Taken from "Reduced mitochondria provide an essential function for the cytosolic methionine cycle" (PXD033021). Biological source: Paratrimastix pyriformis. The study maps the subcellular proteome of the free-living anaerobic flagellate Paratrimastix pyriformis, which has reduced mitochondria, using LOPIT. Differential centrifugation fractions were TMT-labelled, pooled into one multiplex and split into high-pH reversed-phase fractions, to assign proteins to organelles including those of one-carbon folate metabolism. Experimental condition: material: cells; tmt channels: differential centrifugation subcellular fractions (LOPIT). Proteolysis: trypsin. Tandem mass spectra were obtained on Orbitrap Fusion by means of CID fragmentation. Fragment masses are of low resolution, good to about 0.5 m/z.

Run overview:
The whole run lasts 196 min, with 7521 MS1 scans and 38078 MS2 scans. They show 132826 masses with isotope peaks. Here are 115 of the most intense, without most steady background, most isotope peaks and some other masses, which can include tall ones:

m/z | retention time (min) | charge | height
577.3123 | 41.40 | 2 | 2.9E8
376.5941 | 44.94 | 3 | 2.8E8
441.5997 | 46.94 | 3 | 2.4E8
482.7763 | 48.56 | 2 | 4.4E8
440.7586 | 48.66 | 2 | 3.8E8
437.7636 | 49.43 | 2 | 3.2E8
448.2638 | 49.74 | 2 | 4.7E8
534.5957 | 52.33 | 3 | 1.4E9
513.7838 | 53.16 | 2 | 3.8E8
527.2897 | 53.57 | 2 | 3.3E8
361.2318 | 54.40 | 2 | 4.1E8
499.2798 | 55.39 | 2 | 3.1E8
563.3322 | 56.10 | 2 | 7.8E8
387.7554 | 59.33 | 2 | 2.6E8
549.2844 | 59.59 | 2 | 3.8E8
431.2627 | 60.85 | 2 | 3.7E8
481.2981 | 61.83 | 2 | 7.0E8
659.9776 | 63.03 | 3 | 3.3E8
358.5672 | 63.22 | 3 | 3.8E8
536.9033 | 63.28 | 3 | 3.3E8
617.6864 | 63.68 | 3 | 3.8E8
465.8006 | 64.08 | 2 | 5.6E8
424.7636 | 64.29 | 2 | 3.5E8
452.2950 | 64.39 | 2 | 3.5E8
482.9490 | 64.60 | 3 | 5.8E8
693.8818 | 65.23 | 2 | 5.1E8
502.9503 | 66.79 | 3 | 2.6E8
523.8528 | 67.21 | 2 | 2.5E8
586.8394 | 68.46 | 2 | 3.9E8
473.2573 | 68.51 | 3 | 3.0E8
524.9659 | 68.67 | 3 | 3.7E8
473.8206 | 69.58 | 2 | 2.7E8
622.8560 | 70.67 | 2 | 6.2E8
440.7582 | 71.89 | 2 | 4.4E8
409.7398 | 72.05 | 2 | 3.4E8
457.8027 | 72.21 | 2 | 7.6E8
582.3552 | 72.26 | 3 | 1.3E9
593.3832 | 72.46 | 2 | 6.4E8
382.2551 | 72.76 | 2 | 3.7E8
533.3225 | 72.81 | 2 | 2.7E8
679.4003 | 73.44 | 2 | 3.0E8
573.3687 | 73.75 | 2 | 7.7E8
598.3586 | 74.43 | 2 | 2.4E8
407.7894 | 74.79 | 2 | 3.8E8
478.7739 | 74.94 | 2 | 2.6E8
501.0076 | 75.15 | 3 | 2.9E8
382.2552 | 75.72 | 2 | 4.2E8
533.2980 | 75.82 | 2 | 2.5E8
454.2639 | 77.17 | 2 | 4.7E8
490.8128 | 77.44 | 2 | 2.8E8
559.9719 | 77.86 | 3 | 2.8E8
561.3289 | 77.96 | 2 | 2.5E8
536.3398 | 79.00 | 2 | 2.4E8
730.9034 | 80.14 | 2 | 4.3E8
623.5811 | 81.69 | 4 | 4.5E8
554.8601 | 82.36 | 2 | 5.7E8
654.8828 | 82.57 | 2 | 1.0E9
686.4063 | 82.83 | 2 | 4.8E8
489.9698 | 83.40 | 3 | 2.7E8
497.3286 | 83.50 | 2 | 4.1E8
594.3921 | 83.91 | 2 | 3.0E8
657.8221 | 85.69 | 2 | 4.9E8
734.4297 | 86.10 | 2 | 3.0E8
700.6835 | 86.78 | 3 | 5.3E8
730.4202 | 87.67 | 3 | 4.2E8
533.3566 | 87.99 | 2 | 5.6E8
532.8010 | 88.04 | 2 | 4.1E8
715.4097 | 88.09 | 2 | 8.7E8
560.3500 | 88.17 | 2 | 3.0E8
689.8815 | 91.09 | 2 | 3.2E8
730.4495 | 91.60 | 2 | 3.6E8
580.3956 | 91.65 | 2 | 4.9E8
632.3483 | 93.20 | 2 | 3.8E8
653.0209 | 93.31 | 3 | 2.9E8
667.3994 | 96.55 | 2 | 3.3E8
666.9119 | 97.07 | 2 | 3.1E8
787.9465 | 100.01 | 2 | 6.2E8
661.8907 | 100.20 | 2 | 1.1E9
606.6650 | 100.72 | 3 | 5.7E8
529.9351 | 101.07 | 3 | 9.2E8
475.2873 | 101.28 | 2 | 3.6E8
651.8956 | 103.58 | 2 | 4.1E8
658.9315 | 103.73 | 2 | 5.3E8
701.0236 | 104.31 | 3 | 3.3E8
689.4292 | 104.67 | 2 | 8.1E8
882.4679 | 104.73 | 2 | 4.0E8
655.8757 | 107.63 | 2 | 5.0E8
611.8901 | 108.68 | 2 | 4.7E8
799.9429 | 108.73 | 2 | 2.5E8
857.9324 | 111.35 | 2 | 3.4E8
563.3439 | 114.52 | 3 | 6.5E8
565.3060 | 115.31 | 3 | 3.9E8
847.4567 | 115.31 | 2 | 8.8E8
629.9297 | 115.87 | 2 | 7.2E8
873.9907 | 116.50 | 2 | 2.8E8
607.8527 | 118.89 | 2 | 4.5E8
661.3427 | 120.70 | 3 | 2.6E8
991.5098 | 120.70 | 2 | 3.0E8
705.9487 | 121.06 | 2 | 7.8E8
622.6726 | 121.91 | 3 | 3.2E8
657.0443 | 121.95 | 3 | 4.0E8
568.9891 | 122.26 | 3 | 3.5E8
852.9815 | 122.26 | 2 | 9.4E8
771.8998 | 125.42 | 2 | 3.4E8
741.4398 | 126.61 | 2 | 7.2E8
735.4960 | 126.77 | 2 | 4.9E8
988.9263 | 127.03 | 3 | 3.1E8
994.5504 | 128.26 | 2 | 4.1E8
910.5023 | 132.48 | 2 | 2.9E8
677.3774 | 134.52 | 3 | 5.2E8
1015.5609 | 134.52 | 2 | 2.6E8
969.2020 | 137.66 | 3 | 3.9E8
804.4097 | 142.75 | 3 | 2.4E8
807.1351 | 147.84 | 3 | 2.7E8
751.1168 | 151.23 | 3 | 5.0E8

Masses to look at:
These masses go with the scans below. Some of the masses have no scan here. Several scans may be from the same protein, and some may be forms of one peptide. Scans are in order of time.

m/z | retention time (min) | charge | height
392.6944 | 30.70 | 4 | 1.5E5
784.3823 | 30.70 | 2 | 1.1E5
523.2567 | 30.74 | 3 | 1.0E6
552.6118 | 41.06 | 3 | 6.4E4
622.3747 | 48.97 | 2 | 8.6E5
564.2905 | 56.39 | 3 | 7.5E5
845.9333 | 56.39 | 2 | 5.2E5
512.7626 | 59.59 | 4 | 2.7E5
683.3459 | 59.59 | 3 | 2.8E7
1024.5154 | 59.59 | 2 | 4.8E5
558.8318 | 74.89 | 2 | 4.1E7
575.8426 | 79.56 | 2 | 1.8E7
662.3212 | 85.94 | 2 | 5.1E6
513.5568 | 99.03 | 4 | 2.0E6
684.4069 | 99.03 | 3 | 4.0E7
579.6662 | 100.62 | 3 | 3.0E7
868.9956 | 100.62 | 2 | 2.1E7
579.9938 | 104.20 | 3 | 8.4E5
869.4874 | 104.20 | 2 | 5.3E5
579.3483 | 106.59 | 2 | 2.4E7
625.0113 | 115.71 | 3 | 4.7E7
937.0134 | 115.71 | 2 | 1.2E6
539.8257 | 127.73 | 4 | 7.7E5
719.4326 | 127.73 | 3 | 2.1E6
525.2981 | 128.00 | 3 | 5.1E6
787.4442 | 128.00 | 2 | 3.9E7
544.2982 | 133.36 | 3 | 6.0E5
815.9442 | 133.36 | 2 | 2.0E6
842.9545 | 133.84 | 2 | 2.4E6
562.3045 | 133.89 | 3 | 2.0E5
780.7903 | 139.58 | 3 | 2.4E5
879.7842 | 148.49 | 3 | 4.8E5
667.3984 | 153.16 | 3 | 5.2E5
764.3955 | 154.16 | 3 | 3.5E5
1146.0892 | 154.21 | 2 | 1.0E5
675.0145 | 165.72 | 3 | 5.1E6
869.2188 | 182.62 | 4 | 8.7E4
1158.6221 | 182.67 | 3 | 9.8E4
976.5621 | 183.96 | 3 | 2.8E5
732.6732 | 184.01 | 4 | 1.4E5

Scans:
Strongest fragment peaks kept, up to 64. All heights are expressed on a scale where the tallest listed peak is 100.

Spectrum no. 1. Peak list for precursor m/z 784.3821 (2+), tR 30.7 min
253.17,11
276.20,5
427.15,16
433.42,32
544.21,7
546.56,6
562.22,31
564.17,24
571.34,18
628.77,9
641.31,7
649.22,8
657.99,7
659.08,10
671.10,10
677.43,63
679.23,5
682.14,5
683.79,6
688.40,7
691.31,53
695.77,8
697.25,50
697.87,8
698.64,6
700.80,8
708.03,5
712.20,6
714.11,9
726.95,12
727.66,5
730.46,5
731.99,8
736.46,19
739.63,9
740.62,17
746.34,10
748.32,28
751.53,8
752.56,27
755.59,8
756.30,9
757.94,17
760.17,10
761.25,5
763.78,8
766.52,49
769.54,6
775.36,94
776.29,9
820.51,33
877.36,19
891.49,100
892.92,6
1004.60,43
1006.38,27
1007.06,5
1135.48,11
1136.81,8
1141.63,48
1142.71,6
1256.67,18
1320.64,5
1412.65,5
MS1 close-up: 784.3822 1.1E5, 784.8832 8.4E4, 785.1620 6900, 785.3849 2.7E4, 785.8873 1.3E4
Marked peaks:
ion	m/z
y2 +GK[TMT6plex]	433.42
y3 +E	562.22
y4 +E	691.31
y5 +E	820.51
y6 +A	891.49
y7 +L	1004.60
y8 +H	1141.63
y8++	571.34
y9 +D	1256.67
y9++	628.77
y10++ +H	697.25
b4	427.15
b5 +H	564.17
b6 +L	677.43
b7 +A	748.32
b8 +E	877.36
b9 +E	1006.38
b10 +E	1135.48
y10-H2O++	688.40
y11-H2O++	731.99
b7-H2O	730.46
parent-H2O++	775.36
y8 isotope	1142.71
Matches:
- SSHDHLAEEEGK[TMT6plex] (prob. 0.99)

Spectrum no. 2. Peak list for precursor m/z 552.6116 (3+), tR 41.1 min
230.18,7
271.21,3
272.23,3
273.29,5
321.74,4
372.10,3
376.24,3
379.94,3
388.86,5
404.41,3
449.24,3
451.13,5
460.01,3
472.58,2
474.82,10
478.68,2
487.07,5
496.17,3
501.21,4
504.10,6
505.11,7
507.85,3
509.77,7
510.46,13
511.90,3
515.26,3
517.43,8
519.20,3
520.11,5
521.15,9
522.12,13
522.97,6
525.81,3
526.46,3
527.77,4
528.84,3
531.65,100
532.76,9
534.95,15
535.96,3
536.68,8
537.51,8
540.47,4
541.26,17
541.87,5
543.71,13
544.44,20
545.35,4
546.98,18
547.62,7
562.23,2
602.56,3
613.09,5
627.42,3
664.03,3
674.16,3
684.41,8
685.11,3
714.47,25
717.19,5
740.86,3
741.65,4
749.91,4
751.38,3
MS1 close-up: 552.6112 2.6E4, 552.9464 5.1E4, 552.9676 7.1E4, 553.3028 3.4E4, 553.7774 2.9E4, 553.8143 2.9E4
Marked peaks: -
Matches: unassigned

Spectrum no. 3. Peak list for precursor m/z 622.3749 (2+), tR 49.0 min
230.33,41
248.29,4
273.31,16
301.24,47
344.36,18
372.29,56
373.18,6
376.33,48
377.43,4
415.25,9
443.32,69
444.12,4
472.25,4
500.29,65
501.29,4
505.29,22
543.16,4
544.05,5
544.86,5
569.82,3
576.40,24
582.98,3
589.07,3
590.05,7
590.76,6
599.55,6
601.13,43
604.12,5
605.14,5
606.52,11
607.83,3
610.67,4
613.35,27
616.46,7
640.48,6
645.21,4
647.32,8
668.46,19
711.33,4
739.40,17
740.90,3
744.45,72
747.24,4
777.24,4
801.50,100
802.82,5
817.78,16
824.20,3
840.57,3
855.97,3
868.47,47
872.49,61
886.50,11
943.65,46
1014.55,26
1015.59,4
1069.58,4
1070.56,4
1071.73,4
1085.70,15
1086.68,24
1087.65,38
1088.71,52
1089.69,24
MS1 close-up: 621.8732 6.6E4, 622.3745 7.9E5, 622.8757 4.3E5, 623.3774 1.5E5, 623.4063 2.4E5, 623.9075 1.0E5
Marked peaks:
ion	m/z
y1 +K[TMT6plex]	376.33
y2 +E	505.29
y3 +A	576.40
y4 +A	647.32
y5 +P	744.45
y6 +G	801.50
y7 +A	872.49
y8 +A	943.65
b1 +[TMT6plex]-A	301.24
b2 +A	372.29
b3 +A	443.32
b4 +G	500.29
b6 +PA	668.46
b7 +A	739.40
b8 +E	868.47
a1	273.31
a2	344.36
a3	415.25
a6	640.48
a8	840.57
parent-H2O++	613.35
b2 isotope	373.18
y1 isotope	377.43
b4 isotope	501.29
Matches:
- [TMT6plex]-AAAGPAAEK[TMT6plex] (prob. 0.99)

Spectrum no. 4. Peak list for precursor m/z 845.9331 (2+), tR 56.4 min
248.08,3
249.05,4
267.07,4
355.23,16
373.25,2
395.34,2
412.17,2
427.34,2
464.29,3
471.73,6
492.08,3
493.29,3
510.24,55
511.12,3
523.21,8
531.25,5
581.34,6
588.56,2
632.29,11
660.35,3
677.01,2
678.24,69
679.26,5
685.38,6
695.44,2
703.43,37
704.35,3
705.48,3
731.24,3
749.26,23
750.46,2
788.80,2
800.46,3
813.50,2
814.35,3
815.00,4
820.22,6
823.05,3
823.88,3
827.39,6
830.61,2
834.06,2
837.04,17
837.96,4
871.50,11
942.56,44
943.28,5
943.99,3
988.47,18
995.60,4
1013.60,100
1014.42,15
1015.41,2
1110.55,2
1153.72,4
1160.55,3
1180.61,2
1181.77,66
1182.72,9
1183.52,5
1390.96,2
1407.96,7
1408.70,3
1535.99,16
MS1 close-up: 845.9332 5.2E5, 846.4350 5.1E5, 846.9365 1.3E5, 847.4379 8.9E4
Marked peaks:
ion	m/z
y4	510.24
y5 +A	581.34
y6 +P	678.24
y7 +A	749.26
y10 +PAA	988.47
y12 +TA	1160.55
b3 +[TMT6plex]-ATE	531.25
b4 +T	632.29
b5 +A	703.43
b6 +P	800.46
b7 +A	871.50
b8 +A	942.56
b9 +A	1013.60
b10 +P	1110.55
b11 +A	1181.77
b14 +PEQ	1535.99
y2-NH3	267.07
y3-H2O	395.34
y6-H2O	660.35
y7-H2O	731.24
b5-H2O	685.38
b9-H2O	995.60
a11	1153.72
parent-H2O++	837.04
y4 isotope	511.12
y6 isotope	679.26
b5 isotope	704.35
b9 isotope	1014.42
b11 isotope	1182.72
Matches:
- [TMT6plex]-ATETAPAAAPAPEQH (prob. 0.99)

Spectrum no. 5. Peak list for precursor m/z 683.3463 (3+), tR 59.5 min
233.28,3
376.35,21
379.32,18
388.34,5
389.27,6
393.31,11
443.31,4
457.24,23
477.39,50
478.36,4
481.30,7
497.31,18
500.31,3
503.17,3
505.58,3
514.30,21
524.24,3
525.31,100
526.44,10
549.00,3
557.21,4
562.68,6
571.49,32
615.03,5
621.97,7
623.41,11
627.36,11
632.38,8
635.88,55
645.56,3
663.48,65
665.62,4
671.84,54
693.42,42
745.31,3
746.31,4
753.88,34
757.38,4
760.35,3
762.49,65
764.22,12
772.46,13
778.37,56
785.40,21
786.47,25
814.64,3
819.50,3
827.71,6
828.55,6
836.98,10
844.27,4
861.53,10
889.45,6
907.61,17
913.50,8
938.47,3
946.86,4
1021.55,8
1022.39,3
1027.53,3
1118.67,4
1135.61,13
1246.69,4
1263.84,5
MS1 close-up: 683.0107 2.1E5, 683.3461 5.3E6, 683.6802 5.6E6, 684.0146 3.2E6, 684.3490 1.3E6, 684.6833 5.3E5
Marked peaks:
ion	m/z
y1 +K[TMT6plex]	376.35
y2 +T	477.39
y3 +W	663.48
y4 +D	778.37
y5 +E	907.61
y6 +N	1021.55
y7 +N	1135.61
y8++ +Q	632.38
y10++ +PY	762.49
b2 +[TMT6plex]-TG	388.34
b3 +H	525.31
b5 +PY	785.40
b5++	393.31
b6 +Q	913.50
b6++	457.24
b7 +N	1027.53
b7++	514.30
b8++ +N	571.49
b9++ +E	635.88
b10++ +D	693.42
b11++ +W	786.47
b12++ +T	836.98
y5-H2O	889.45
y8-H2O++	623.41
a3	497.31
y2 isotope	478.36
b3 isotope	526.44
y6 isotope	1022.39
Matches:
- [TMT6plex]-TGHPYQNNEDWTK[TMT6plex] (prob. 0.99)

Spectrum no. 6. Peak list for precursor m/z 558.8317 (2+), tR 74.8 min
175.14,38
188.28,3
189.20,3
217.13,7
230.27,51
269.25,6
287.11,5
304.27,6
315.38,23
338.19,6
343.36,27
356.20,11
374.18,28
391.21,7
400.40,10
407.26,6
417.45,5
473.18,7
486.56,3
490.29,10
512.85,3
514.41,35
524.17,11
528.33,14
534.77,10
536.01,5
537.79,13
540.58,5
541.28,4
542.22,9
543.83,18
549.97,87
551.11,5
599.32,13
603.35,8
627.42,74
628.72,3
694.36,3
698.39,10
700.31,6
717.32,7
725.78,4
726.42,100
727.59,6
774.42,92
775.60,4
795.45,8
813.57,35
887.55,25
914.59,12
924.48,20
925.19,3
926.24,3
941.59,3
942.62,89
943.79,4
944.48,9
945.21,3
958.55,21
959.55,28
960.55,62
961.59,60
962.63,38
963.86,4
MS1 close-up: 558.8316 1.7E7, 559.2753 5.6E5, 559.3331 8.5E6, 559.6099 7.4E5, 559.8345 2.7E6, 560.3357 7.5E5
Marked peaks:
ion	m/z
y1 +R	175.14
y2 +E	304.27
y3 +S	391.21
y4 +V	490.29
y5 +I	603.35
y7 +GN	774.42
b1 +[TMT6plex]-I	343.36
b2 +G	400.40
b3 +N	514.41
b4 +I	627.42
b5 +V	726.42
b6 +S	813.57
b7 +E	942.62
y2-NH3	287.11
y3-NH3	374.18
y4-NH3	473.18
y6-NH3	700.31
b6-H2O	795.45
b7-H2O	924.48
a1	315.38
a7	914.59
parent-H2O++	549.97
b5 isotope	727.59
y7 isotope	775.60
b7 isotope	943.79
Matches:
- [TMT6plex]-IGNIVSER (prob. 0.99)

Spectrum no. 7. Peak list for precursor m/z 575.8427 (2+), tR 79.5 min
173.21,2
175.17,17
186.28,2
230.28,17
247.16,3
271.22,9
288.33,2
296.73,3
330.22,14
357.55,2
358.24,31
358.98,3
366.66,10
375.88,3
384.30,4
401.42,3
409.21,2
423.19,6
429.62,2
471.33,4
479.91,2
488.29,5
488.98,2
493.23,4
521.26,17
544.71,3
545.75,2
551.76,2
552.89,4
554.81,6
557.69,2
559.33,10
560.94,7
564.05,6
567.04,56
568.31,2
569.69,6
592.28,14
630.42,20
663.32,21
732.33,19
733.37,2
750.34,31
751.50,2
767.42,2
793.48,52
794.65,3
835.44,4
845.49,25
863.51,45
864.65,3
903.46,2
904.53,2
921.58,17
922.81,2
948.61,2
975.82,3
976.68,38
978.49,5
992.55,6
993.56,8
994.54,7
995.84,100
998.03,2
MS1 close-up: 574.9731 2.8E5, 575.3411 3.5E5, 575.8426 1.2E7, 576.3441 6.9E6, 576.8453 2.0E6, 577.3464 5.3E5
Marked peaks:
ion	m/z
y1 +R	175.17
y2 +L	288.33
y3 +L	401.42
y4 +S	488.29
y5 +A	559.33
y6 +A	630.42
y7 +Y	793.48
b1 +[TMT6plex]-Q	358.24
b2 +Y	521.26
b3 +A	592.28
b4 +A	663.32
b5 +S	750.34
b6 +L	863.51
b7 +L	976.68
y3-NH3	384.30
y4-NH3	471.33
b5-H2O	732.33
b6-H2O	845.49
a1	330.22
a2	493.23
y2-NH3 or y5-H2O++	271.22
parent-H2O++	567.04
b5 isotope	751.50
y7 isotope	794.65
b6 isotope	864.65
Matches:
- [TMT6plex]-QYAASLLR (prob. 0.99)

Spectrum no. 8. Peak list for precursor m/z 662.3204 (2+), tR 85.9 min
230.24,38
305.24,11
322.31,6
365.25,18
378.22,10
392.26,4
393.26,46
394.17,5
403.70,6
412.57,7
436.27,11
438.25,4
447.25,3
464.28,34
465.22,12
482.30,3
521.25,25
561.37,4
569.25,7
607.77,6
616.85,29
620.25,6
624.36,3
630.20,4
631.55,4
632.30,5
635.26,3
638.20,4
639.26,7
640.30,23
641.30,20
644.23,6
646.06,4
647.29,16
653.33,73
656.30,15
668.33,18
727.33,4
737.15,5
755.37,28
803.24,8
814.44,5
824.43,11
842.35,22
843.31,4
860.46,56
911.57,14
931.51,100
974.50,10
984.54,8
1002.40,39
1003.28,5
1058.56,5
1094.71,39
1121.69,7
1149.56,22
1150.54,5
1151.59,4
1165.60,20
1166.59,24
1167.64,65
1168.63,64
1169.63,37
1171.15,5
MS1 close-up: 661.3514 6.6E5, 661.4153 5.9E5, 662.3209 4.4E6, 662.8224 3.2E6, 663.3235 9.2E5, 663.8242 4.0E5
Marked peaks:
ion	m/z
y2 +FR	322.31
y3 +C[Carbamidomethyl]	482.30
y4 +S	569.25
y5 +S	656.30
y7 +GF	860.46
y8 +A	931.51
b1 +[TMT6plex]-Y	393.26
b2 +A	464.28
b3 +G	521.25
b4 +F	668.33
b5 +S	755.37
b7 +SC[Carbamidomethyl]	1002.40
b8 +F	1149.56
y2-NH3	305.24
y5-H2O	638.20
y5-NH3	639.26
b2-NH3	447.25
b6-H2O	824.43
b7-H2O	984.54
a1	365.25
a2	436.27
a6	814.44
a7	974.50
b6 or y7-H2O	842.35
parent-H2O++	653.33
b1 isotope	394.17
b7 isotope	1003.28
b8 isotope	1150.54
Matches:
- [TMT6plex]-YAGFSSC[Carbamidomethyl]FR (prob. 0.99)

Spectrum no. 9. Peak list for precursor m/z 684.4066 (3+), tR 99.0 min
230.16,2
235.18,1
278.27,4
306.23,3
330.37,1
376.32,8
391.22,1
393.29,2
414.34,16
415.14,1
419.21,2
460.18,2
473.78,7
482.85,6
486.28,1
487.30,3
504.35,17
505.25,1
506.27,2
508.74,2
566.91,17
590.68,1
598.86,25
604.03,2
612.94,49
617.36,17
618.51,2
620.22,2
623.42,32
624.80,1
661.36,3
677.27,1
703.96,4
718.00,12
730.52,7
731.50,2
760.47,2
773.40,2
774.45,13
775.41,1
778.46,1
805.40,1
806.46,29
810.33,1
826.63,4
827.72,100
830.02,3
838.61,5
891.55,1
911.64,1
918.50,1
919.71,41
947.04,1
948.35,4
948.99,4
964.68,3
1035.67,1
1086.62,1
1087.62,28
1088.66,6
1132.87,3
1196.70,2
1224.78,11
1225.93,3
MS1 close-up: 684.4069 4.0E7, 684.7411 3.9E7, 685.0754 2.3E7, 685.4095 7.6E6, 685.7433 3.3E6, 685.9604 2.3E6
Marked peaks:
ion	m/z
y1 +K[TMT6plex]	376.32
y2 +Q	504.35
y3 +I	617.36
y4 +L	730.52
y5 +P	827.72
y5++	414.34
y6 +H	964.68
y6++	482.85
y7 +A	1035.67
y8 +P	1132.87
y8++	566.91
y9++ +L	623.42
b2 +[TMT6plex]-YI	506.27
b5 +NGE	806.46
b6 +L	919.71
b7++ +P	508.74
b8 +A	1087.62
b9 +H	1224.78
b9++	612.94
b10++ +P	661.36
b11++ +L	718.00
b12++ +I	774.45
b13++ +Q	838.61
y2-NH3	487.30
y2 isotope	505.25
y3 isotope	618.51
y4 isotope	731.50
b8 isotope	1088.66
b9 isotope	1225.93
Matches:
- [TMT6plex]-YINGELPAHPLIQK[TMT6plex] (prob. 0.99)

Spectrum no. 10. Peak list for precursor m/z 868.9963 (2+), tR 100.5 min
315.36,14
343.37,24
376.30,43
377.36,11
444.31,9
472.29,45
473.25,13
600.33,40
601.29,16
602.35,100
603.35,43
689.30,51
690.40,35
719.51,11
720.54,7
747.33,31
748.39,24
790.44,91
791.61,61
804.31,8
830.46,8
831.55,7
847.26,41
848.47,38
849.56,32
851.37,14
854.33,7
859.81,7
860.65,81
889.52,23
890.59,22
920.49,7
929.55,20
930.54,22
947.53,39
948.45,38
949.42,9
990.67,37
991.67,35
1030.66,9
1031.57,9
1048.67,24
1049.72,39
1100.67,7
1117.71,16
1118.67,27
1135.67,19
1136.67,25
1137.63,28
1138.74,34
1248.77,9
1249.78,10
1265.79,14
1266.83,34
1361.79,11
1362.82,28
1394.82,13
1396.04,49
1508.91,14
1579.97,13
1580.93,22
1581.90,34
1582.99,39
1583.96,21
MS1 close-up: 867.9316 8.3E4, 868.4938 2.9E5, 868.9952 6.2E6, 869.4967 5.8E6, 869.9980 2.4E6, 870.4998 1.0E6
Marked peaks:
ion	m/z
y1 +K[TMT6plex]	376.30
y3 +PE	602.35
y4 +S	689.30
y5 +T	790.44
y6 +V	889.52
y7 +T	990.67
y8 +F	1137.63
y9 +Q	1265.79
y10 +E	1394.82
b1 +[TMT6plex]-I	343.37
b2 +E	472.29
b3 +Q	600.33
b4 +F	747.33
b6 +TV	947.53
b7 +T	1048.67
b8 +S	1135.67
b10 +PE	1361.79
b5-H2O	830.46
b6-H2O	929.55
b6-NH3	930.54
b7-H2O	1030.66
b8-NH3	1118.67
a1	315.36
a2	444.31
a4	719.51
parent-H2O++	859.81
y1 isotope	377.36
b2 isotope	473.25
b3 isotope	601.29
y3 isotope	603.35
Matches:
- [TMT6plex]-IEQFTVTSPEK[TMT6plex] (prob. 0.99)

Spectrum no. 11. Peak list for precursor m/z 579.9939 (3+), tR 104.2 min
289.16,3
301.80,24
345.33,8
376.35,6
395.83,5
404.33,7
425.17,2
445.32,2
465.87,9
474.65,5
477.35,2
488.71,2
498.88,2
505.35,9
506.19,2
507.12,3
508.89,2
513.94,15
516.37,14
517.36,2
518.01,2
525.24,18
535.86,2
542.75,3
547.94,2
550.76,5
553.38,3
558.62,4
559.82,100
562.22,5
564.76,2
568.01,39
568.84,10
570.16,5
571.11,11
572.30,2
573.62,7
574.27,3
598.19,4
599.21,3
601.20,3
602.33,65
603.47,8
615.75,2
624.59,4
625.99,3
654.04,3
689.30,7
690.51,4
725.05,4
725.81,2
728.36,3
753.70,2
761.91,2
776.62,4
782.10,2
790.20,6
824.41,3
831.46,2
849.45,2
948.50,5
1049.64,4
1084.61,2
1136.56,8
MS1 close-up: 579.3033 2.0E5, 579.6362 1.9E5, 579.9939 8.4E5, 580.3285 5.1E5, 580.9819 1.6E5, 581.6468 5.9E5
Marked peaks:
ion	m/z
y1 +K[TMT6plex]	376.35
y2 +E	505.35
y3 +P	602.33
y3++	301.80
y5++ +TS	395.83
y6++ +V	445.32
b3 +[TMT6plex]-IEQ[Deamidated]	601.20
b5 +FT	849.45
b6 +V	948.50
b7 +T	1049.64
b7++	525.24
b8 +S	1136.56
b6-H2O++	465.87
b7-H2O++	516.37
b8-H2O++	559.82
y2 isotope	506.19
y3 isotope	603.47
Matches:
- [TMT6plex]-IEQ[Deamidated]FTVTSPEK[TMT6plex] (prob. 0.90)

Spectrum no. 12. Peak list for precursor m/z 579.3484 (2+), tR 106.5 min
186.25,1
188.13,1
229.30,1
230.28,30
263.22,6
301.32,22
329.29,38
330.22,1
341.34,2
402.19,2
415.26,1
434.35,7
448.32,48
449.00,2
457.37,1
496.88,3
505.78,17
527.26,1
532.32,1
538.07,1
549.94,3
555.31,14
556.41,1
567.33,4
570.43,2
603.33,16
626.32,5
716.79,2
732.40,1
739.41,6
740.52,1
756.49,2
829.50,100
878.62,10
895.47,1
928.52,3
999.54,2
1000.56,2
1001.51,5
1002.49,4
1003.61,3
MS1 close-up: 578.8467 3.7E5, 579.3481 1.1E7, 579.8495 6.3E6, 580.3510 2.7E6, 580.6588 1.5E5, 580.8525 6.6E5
Marked peaks:
ion	m/z
y2 +PF	263.22
y5 +ALR	603.33
y7 +PE	829.50
b1 +[TMT6plex]-V	329.29
b3 +PE	555.31
b4 +A	626.32
b5 +L	739.41
b6++ +R	448.32
b7++ +P	496.88
y3-NH3	402.19
b6-NH3	878.62
a1	301.32
parent-H2O++	570.43
b3 isotope	556.41
b5 isotope	740.52
Matches:
- [TMT6plex]-VPEALRPF (prob. 0.99)

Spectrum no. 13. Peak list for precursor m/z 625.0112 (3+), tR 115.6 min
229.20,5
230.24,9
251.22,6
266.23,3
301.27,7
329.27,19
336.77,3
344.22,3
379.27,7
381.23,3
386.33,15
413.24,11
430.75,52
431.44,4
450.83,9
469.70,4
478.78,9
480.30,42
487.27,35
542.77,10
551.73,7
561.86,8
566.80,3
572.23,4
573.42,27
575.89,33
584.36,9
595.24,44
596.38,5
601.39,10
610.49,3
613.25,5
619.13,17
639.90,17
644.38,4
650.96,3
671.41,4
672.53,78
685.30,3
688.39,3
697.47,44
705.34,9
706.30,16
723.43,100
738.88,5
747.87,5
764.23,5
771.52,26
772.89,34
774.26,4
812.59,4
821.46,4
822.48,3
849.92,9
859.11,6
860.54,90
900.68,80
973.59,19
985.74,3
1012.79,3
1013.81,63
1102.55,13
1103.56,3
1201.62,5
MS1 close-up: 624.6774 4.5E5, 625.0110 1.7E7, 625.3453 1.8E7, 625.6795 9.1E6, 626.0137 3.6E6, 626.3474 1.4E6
Marked peaks:
ion	m/z
y3 +FGR	379.27
y4 +T	480.30
y5 +D	595.24
y6 +Q	723.43
y7 +H	860.54
y7++	430.75
y8 +L	973.59
y8++	487.27
y9 +E	1102.55
y10 +V	1201.62
y10++	601.39
y11++ +V	650.96
y13++ +PF	772.89
b1 +[TMT6plex]-V	329.27
b3 +PF	573.42
b4 +V	672.53
b5 +V	771.52
b5++	386.33
b6 +E	900.68
b6++	450.83
b7 +L	1013.81
b8++ +H	575.89
b9++ +Q	639.90
b10++ +D	697.47
b12++ +TF	821.46
b13++ +G	849.92
y6-H2O	705.34
y6-NH3	706.30
y9-H2O++	542.77
b12-H2O++	812.59
a1	301.27
parent-H2O+++	619.13
y5 isotope	596.38
y9 isotope	1103.56
Matches:
- [TMT6plex]-VPFVVELHQDTFGR (prob. 0.99)

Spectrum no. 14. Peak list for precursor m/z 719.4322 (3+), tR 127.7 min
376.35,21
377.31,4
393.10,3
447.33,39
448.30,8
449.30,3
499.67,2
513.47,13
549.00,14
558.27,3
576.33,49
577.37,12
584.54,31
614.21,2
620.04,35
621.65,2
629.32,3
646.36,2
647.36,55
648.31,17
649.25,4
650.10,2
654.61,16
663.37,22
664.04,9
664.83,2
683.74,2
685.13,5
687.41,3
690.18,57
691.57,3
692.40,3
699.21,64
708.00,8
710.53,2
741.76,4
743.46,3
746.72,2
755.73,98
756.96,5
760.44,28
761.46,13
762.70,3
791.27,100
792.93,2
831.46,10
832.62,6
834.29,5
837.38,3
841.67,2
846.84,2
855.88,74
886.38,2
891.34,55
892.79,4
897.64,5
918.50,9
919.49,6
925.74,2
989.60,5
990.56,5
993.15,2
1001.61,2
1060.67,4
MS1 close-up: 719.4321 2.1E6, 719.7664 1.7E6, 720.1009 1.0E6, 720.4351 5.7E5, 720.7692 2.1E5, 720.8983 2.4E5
Marked peaks:
ion	m/z
y1 +K[TMT6plex]	376.35
y2 +A	447.33
y3 +E	576.33
y4 +A	647.36
y5 +L	760.44
y6 +A	831.46
y7 +S	918.50
y8 +A	989.60
y9 +A	1060.67
y14++	792.93
b6	897.64
b7++ +Q	513.47
b8++ +A	549.00
b9++ +A	584.54
b10++ +A	620.04
b11++ +S	663.37
b12++ +A	699.21
b13++ +L	755.73
b14++ +A	791.27
b15++ +E	855.88
b16++ +A	891.34
y3-H2O	558.27
y4-H2O	629.32
b11-H2O++	654.61
y1 isotope	377.31
y2 isotope	448.30
y3 isotope	577.37
y4 isotope	648.31
y5 isotope	761.46
y6 isotope	832.62
y7 isotope	919.49
Matches:
- [TMT6plex]-RGEVLLQAAASALAEAK[TMT6plex] (prob. 0.99)

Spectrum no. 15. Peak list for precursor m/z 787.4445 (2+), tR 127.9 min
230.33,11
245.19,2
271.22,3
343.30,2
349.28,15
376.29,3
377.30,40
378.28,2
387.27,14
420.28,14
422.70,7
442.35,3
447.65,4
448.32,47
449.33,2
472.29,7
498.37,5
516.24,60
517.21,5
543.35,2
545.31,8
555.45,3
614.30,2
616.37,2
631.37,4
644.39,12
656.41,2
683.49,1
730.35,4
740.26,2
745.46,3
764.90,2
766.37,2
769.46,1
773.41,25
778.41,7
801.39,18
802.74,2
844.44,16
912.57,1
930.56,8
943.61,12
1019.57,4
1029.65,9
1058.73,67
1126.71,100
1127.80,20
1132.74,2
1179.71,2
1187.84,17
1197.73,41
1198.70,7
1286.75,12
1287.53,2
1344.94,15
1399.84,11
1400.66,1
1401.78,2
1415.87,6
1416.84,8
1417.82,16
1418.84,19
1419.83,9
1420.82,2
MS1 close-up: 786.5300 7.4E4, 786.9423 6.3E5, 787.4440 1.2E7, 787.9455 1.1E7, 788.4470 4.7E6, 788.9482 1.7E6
Marked peaks:
ion	m/z
y3 +VIR	387.27
y4 +E	516.24
y5 +D	631.37
y6 +V	730.35
y7 +A	801.39
y8 +E	930.56
y9 +V	1029.65
y10 +P	1126.71
y11 +A	1197.73
b1 +[TMT6plex]-F	377.30
b2 +A	448.32
b3 +P	545.31
b4 +V	644.39
b5 +E	773.41
b6 +A	844.44
b7 +V	943.61
b8 +D	1058.73
b9 +E	1187.84
b10 +V	1286.75
b11 +I	1399.84
y2-NH3	271.22
y4-H2O	498.37
y8-H2O	912.57
y11-H2O	1179.71
a1	349.28
a2	420.28
a5	745.46
parent-H2O++	778.41
b1 isotope	378.28
b2 isotope	449.33
y4 isotope	517.21
y10 isotope	1127.80
y11 isotope	1198.70
b11 isotope	1400.66
Matches:
- [TMT6plex]-FAPVEAVDEVIR (prob. 0.99)

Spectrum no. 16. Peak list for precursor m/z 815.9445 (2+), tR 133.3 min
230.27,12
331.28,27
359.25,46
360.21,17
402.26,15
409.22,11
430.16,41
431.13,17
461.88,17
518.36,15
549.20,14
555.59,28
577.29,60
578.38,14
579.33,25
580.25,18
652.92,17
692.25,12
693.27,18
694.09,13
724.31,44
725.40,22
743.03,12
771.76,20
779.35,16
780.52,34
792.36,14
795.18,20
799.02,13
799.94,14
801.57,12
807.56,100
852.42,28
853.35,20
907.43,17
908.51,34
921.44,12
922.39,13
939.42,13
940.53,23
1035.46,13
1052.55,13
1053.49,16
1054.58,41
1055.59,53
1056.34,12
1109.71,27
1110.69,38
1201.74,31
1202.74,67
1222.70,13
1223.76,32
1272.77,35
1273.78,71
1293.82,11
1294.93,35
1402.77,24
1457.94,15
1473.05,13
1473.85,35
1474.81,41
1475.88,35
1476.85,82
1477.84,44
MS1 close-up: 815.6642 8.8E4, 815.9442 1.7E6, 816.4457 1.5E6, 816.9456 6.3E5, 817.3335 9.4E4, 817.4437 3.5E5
Marked peaks:
ion	m/z
y3 +AYR	409.22
y5 +GL	579.33
y6 +L	692.25
y7 +S	779.35
y8 +Q	907.43
y9 +F	1054.58
y10 +F	1201.74
y11 +A	1272.77
b1 +[TMT6plex]-E	359.25
b2 +A	430.16
b3 +F	577.29
b4 +F	724.31
b5 +Q	852.42
b6 +S	939.42
b7 +L	1052.55
b8 +G	1109.71
b9 +L	1222.70
b10 +A	1293.82
b6-H2O	921.44
b6-NH3	922.39
b7-NH3	1035.46
a1	331.28
a2	402.26
a3	549.20
b3 isotope	578.38
b4 isotope	725.40
Matches:
- [TMT6plex]-EAFFQSLGLAYR (prob. 0.99)

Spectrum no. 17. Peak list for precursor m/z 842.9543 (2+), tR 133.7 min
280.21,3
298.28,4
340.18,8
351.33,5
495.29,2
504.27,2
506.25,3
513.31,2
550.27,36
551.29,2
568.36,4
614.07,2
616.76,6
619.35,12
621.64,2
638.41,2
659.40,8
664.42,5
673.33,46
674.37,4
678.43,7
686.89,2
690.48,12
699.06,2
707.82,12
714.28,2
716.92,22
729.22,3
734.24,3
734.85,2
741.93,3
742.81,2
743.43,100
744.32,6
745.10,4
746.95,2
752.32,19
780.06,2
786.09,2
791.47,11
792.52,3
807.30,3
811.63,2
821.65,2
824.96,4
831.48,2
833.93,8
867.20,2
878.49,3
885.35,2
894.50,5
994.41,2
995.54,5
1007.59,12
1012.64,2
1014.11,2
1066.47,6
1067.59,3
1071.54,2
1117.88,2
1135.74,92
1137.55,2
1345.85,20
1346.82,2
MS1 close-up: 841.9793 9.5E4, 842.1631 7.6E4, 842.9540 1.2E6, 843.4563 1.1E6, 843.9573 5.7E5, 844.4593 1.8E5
Marked peaks:
ion	m/z
y3 +SAY	340.18
y5 +PI	550.27
y6 +Q	678.43
y7 +E	807.30
y8 +S	894.50
y9 +T	995.54
y10 +A	1066.47
b2 +[TMT6plex]-YL	506.25
b3 +I	619.35
b4 +A	690.48
b5 +T	791.47
b6 +S	878.49
b7 +E	1007.59
b8 +Q	1135.74
b10 +PI	1345.85
parent-H2O++	833.93
y5 isotope	551.29
b5 isotope	792.52
y10 isotope	1067.59
b10 isotope	1346.82
Matches:
- [TMT6plex]-YLIATSEQPISAY (prob. 0.99)

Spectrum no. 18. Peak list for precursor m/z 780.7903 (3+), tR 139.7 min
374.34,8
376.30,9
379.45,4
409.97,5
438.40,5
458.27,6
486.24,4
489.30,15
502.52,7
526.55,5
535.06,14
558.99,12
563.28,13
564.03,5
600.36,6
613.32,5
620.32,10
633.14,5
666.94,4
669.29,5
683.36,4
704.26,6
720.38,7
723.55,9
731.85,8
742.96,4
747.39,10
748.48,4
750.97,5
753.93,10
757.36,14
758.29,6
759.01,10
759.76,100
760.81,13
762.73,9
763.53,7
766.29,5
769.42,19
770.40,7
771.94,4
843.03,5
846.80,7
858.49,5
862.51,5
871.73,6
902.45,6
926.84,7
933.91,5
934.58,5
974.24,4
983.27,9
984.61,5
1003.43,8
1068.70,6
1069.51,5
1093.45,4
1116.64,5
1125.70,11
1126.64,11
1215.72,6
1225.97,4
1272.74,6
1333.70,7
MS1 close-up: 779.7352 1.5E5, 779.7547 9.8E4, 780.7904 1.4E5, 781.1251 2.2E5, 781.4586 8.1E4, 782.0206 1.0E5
Marked peaks:
ion	m/z
y1 +K[TMT6plex]	376.30
y2 +L	489.30
y3 +M	620.32
y4 +H	757.36
y5 +T	858.49
y7 +PL	1068.70
y7++	535.06
y8 +G	1125.70
y8++	563.28
y10++ +LV	669.29
b4	600.36
b5 +M[Oxidation]	747.39
b8 +AGQ	1003.43
b9 +L	1116.64
b9++	558.99
b10 +V	1215.72
b11 +G	1272.74
b17++	983.27
b5 isotope	748.48
y4 isotope	758.29
y7 isotope	1069.51
Matches:
- [TMT6plex]-GSLLM[Oxidation]AGQLVGPLTHMLK[TMT6plex] (prob. 0.99)

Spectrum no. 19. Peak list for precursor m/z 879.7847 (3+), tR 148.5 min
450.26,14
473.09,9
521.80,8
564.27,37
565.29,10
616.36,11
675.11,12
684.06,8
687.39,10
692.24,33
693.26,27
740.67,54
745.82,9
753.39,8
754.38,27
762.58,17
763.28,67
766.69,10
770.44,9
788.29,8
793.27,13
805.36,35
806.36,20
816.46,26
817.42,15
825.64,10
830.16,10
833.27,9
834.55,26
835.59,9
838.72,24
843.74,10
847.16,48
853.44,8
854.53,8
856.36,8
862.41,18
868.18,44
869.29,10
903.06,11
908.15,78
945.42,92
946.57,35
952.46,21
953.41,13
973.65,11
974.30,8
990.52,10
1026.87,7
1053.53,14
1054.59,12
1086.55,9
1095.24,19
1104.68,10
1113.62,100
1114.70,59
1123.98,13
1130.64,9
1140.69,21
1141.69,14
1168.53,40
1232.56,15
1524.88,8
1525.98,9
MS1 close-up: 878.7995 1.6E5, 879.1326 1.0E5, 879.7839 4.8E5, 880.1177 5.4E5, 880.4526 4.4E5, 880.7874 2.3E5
Marked peaks:
ion	m/z
y3 +FQR	450.26
y4 +N	564.27
y5 +Q	692.24
y6 +L	805.36
y7 +F	952.46
y8 +T	1053.53
y9 +S	1140.69
y13	1524.88
y13++	763.28
y15++ +PA	847.16
b4	616.36
b5 +A	687.39
b6 +E	816.46
b7 +E	945.42
b9 +PA	1113.62
b14++	793.27
b15++ +T	843.74
b17++ +FL	973.65
b20++ +QNF	1168.53
b21++ +Q	1232.56
b12-H2O++	684.06
b13-H2O++	740.67
b15-H2O++	834.55
b16-H2O++	908.15
y4 isotope	565.29
y6 isotope	806.36
b6 isotope	817.42
b7 isotope	946.57
y7 isotope	953.41
b9 isotope	1114.70
y9 isotope	1141.69
Matches:
- [TMT6plex]-GTLDAEEPAPSSLSTFLQNFQR (prob. 0.99)

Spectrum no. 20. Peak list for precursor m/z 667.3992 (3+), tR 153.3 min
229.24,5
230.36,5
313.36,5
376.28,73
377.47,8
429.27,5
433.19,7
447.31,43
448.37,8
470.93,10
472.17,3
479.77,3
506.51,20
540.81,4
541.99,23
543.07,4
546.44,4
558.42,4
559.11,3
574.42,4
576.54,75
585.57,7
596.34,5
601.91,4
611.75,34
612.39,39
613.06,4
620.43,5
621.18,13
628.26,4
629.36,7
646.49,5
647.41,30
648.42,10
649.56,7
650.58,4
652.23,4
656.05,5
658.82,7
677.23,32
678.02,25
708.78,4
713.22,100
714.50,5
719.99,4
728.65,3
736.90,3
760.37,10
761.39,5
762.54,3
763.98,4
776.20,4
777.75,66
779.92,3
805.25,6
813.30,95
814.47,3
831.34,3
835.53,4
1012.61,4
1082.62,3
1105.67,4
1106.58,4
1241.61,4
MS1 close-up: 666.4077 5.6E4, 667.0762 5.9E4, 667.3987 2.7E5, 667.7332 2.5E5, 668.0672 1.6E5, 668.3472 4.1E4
Against scan 14, this peptide measures about 156.10 Da lighter. Recurring here: that scan's y1, y2, y4 and y5. Moved by the same mass, divided by the ion's charge: scan 14's b8++ to 470.93 (b7++ here), b9++ to 506.51 (b8++ here), b10++ to 541.99 (b9++ here), b12++ to 621.18 (b11++ here), b13++ to 677.23 (b12++ here).
Marked peaks:
ion	m/z
y1 +K[TMT6plex]	376.28
y2 +A	447.31
y4 +AE	647.41
y5 +L	760.37
b7++	470.93
b8++ +A	506.51
b9 +A	1082.62
b9++	541.99
b11++ +SA	621.18
b12++ +L	677.23
b13++ +A	713.22
b14++ +E	777.75
b15++ +A	813.30
y2-H2O	429.27
y4-H2O	629.36
b11-H2O++	611.75
b10-H2O++ or y3	576.54
y1 isotope	377.47
y2 isotope	448.37
y4 isotope	648.42
y5 isotope	761.39
Matches:
- [TMT6plex]-GEVLLQAAASALAEAK[TMT6plex] (prob. 0.99)

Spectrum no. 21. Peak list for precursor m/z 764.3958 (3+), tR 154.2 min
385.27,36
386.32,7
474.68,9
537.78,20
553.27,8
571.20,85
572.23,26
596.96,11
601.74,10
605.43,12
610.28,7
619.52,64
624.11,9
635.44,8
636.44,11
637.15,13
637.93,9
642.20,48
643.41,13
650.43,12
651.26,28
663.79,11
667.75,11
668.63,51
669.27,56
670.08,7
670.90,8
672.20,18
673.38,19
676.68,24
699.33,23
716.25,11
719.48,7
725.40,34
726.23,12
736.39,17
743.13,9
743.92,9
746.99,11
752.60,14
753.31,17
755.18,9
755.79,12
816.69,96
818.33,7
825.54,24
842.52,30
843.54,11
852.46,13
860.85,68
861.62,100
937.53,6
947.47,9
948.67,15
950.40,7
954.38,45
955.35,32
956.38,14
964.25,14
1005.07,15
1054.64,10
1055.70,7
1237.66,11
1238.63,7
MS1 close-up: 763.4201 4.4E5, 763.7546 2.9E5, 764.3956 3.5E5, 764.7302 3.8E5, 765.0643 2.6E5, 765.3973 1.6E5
Marked peaks:
ion	m/z
y3 +TQH	385.27
y4 +W	571.20
y5 +A	642.20
y6 +L	755.18
y7 +S	842.52
y9 +VL	1054.64
b9	1237.66
b9++	619.52
b10++ +V	669.27
b11++ +L	725.40
b13++ +SL	825.54
b14++ +A	860.85
b15++ +W	954.38
y4-H2O	553.27
y8-H2O	937.53
b9-H2O++	610.28
b13-H2O++	816.69
y3 isotope	386.32
y4 isotope	572.23
y7 isotope	843.54
y9 isotope	1055.70
b9 isotope	1238.63
Matches:
- [TMT6plex]-EASLLC[Carbamidomethyl]NGYVLSLAWTQH (prob. 0.99)

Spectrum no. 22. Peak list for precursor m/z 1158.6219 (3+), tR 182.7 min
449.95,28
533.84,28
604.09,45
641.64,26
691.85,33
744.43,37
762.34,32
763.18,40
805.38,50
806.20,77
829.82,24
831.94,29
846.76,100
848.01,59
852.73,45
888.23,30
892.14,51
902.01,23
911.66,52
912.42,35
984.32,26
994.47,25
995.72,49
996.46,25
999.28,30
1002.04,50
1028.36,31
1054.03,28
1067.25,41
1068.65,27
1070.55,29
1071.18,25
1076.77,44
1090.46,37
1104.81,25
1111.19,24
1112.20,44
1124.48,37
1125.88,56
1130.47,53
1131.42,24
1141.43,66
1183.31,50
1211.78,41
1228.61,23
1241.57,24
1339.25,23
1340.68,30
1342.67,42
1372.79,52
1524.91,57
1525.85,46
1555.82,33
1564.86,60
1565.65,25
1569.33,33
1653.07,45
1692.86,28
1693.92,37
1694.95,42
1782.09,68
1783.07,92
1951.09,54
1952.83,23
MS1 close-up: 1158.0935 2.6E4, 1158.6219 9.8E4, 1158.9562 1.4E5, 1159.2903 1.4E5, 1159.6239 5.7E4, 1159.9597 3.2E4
Against scan 19, the neutral mass is about 836.51 Da heavier. Shared peaks include that scan's y6, y13 and y13++. Moved by the same mass: scan 19's b6 to 1653.07 (b14 here), b7 to 1782.09 (b15 here).
Marked peaks:
ion	m/z
y6	805.38
y11	1340.68
y13 +PS	1524.91
y13++	763.18
y15 +PA	1692.86
y16++ +E	911.66
y17 +E	1951.09
y20++ +LDA	1125.88
b7	995.72
b14	1653.07
b15 +E	1782.09
b20++	1111.19
y13 isotope	1525.85
b15 isotope	1783.07
Matches:
- [TMT6plex]-LLLNQIAAGTLDAEEPAPSSLSTFLQNFQR (prob. 0.90)

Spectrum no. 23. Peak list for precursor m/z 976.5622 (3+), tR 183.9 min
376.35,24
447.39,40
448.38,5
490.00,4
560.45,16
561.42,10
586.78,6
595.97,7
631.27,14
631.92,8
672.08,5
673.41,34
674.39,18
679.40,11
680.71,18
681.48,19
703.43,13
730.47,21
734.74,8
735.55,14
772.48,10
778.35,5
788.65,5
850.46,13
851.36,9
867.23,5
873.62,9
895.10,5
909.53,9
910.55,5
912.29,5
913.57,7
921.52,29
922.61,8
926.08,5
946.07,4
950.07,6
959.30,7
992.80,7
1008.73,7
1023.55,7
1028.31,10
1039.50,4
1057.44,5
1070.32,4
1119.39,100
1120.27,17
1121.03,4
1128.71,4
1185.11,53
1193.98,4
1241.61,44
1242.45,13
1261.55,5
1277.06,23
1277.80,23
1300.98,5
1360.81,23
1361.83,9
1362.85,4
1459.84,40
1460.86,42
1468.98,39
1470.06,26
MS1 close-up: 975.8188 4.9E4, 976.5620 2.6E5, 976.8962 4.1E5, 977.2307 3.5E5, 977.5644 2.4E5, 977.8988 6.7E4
Marked peaks:
ion	m/z
y1 +K[TMT6plex]	376.35
y2 +A	447.39
y3 +L	560.45
y4 +L	673.41
y5 +V	772.48
y6 +T	873.62
y10	1300.98
y12 +PA	1468.98
b5	703.43
b6 +F	850.46
b7 +A	921.52
b11	1261.55
b12 +V	1360.81
b13 +V	1459.84
b13++	730.47
b18++	992.80
b19++ +A	1028.31
b22++ +TVL	1185.11
b23++ +L	1241.61
b24++ +A	1277.06
b12-H2O++	672.08
b21-H2O++	1119.39
y2 isotope	448.38
y4 isotope	674.39
b6 isotope	851.36
b7 isotope	922.61
b12 isotope	1361.83
b13 isotope	1460.86
y12 isotope	1470.06
Matches:
- [TMT6plex]-LSMAAFAGPDAVVPAQDLATVLLAK[TMT6plex] (prob. 0.99)

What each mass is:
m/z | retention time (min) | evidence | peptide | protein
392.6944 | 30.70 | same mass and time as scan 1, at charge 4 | SSHDHLAEEEGK[TMT6plex] | E3 ubiquitin-protein ligase HERC2 (A0ABQ8UH86)
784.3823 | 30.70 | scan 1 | SSHDHLAEEEGK[TMT6plex] | E3 ubiquitin-protein ligase HERC2 (A0ABQ8UH86)
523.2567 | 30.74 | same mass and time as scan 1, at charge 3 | SSHDHLAEEEGK[TMT6plex] | E3 ubiquitin-protein ligase HERC2 (A0ABQ8UH86)
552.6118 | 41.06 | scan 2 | unassigned | -
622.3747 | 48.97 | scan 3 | [TMT6plex]-AAAGPAAEK[TMT6plex] | serine--tRNA ligase (A0ABQ8UAB9)
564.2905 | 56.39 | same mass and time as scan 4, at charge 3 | [TMT6plex]-ATETAPAAAPAPEQH | serine--tRNA ligase (A0ABQ8UAB9)
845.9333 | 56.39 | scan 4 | [TMT6plex]-ATETAPAAAPAPEQH | serine--tRNA ligase (A0ABQ8UAB9)
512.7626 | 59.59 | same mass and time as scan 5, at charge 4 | [TMT6plex]-TGHPYQNNEDWTK[TMT6plex] | E3 ubiquitin-protein ligase HERC2 (A0ABQ8UH86)
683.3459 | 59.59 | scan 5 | [TMT6plex]-TGHPYQNNEDWTK[TMT6plex] | E3 ubiquitin-protein ligase HERC2 (A0ABQ8UH86)
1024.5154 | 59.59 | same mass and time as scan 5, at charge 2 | [TMT6plex]-TGHPYQNNEDWTK[TMT6plex] | E3 ubiquitin-protein ligase HERC2 (A0ABQ8UH86)
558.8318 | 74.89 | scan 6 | [TMT6plex]-IGNIVSER | serine--tRNA ligase (A0ABQ8UAB9)
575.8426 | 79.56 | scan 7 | [TMT6plex]-QYAASLLR | E3 ubiquitin-protein ligase HERC2 (A0ABQ8UH86)
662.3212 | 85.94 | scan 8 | [TMT6plex]-YAGFSSC[Carbamidomethyl]FR | serine--tRNA ligase (A0ABQ8UAB9)
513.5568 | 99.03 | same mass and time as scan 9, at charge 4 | [TMT6plex]-YINGELPAHPLIQK[TMT6plex] | E3 ubiquitin-protein ligase HERC2 (A0ABQ8UH86)
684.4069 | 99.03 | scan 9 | [TMT6plex]-YINGELPAHPLIQK[TMT6plex] | E3 ubiquitin-protein ligase HERC2 (A0ABQ8UH86)
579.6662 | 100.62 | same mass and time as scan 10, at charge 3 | [TMT6plex]-IEQFTVTSPEK[TMT6plex] | serine--tRNA ligase (A0ABQ8UAB9)
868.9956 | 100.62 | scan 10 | [TMT6plex]-IEQFTVTSPEK[TMT6plex] | serine--tRNA ligase (A0ABQ8UAB9)
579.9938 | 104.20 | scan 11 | [TMT6plex]-IEQ[Deamidated]FTVTSPEK[TMT6plex] | serine--tRNA ligase (A0ABQ8UAB9)
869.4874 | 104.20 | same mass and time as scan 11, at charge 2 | [TMT6plex]-IEQ[Deamidated]FTVTSPEK[TMT6plex] | serine--tRNA ligase (A0ABQ8UAB9)
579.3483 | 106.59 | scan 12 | [TMT6plex]-VPEALRPF | serine--tRNA ligase (A0ABQ8UAB9)
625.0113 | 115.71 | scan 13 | [TMT6plex]-VPFVVELHQDTFGR | E3 ubiquitin-protein ligase HERC2 (A0ABQ8UH86)
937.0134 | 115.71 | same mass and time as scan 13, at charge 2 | [TMT6plex]-VPFVVELHQDTFGR | E3 ubiquitin-protein ligase HERC2 (A0ABQ8UH86)
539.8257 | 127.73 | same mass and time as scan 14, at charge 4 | [TMT6plex]-RGEVLLQAAASALAEAK[TMT6plex] | E3 ubiquitin-protein ligase HERC2 (A0ABQ8UH86)
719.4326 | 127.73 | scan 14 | [TMT6plex]-RGEVLLQAAASALAEAK[TMT6plex] | E3 ubiquitin-protein ligase HERC2 (A0ABQ8UH86)
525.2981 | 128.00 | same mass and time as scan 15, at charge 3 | [TMT6plex]-FAPVEAVDEVIR | serine--tRNA ligase (A0ABQ8UAB9)
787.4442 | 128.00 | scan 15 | [TMT6plex]-FAPVEAVDEVIR | serine--tRNA ligase (A0ABQ8UAB9)
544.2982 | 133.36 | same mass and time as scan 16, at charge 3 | [TMT6plex]-EAFFQSLGLAYR | serine--tRNA ligase (A0ABQ8UAB9)
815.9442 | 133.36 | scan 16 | [TMT6plex]-EAFFQSLGLAYR | serine--tRNA ligase (A0ABQ8UAB9)
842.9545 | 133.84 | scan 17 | [TMT6plex]-YLIATSEQPISAY | serine--tRNA ligase (A0ABQ8UAB9)
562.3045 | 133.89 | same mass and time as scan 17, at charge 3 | [TMT6plex]-YLIATSEQPISAY | serine--tRNA ligase (A0ABQ8UAB9)
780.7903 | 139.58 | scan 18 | [TMT6plex]-GSLLM[Oxidation]AGQLVGPLTHMLK[TMT6plex] | E3 ubiquitin-protein ligase HERC2 (A0ABQ8UH86)
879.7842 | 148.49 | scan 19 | [TMT6plex]-GTLDAEEPAPSSLSTFLQNFQR | E3 ubiquitin-protein ligase HERC2 (A0ABQ8UH86)
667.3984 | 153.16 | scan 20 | [TMT6plex]-GEVLLQAAASALAEAK[TMT6plex] | E3 ubiquitin-protein ligase HERC2 (A0ABQ8UH86)
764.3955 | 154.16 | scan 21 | [TMT6plex]-EASLLC[Carbamidomethyl]NGYVLSLAWTQH | E3 ubiquitin-protein ligase HERC2 (A0ABQ8UH86)
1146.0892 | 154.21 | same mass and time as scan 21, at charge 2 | [TMT6plex]-EASLLC[Carbamidomethyl]NGYVLSLAWTQH | E3 ubiquitin-protein ligase HERC2 (A0ABQ8UH86)
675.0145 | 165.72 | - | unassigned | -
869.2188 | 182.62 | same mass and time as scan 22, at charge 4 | [TMT6plex]-LLLNQIAAGTLDAEEPAPSSLSTFLQNFQR | E3 ubiquitin-protein ligase HERC2 (A0ABQ8UH86)
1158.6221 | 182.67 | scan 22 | [TMT6plex]-LLLNQIAAGTLDAEEPAPSSLSTFLQNFQR | E3 ubiquitin-protein ligase HERC2 (A0ABQ8UH86)
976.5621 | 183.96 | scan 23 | [TMT6plex]-LSMAAFAGPDAVVPAQDLATVLLAK[TMT6plex] | E3 ubiquitin-protein ligase HERC2 (A0ABQ8UH86)
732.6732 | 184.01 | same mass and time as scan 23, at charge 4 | [TMT6plex]-LSMAAFAGPDAVVPAQDLATVLLAK[TMT6plex] | E3 ubiquitin-protein ligase HERC2 (A0ABQ8UH86)

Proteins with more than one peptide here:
- Scans 1, 5, 7, 9, 13, 14, 18, 19, 20, 21, 22 and 23: 12 peptides of E3 ubiquitin-protein ligase HERC2 (PAPYR_6903, A0ABQ8UH86). These scans cover residues 35-52, 72-83, 143-167, 191-204, 276-289, 433-462, 525-549, 588-605 and 642-654 of its 4214 residues.
- Scans 3, 4, 6, 8, 10, 11, 12, 15, 16 and 17: 9 peptides of serine--tRNA ligase (PAPYR_8621, A0ABQ8UAB9). These scans cover residues 48-59, 133-140, 259-271, 286-294, 316-326, 339-350, 443-450, 474-482 and 505-519 of its 519 residues.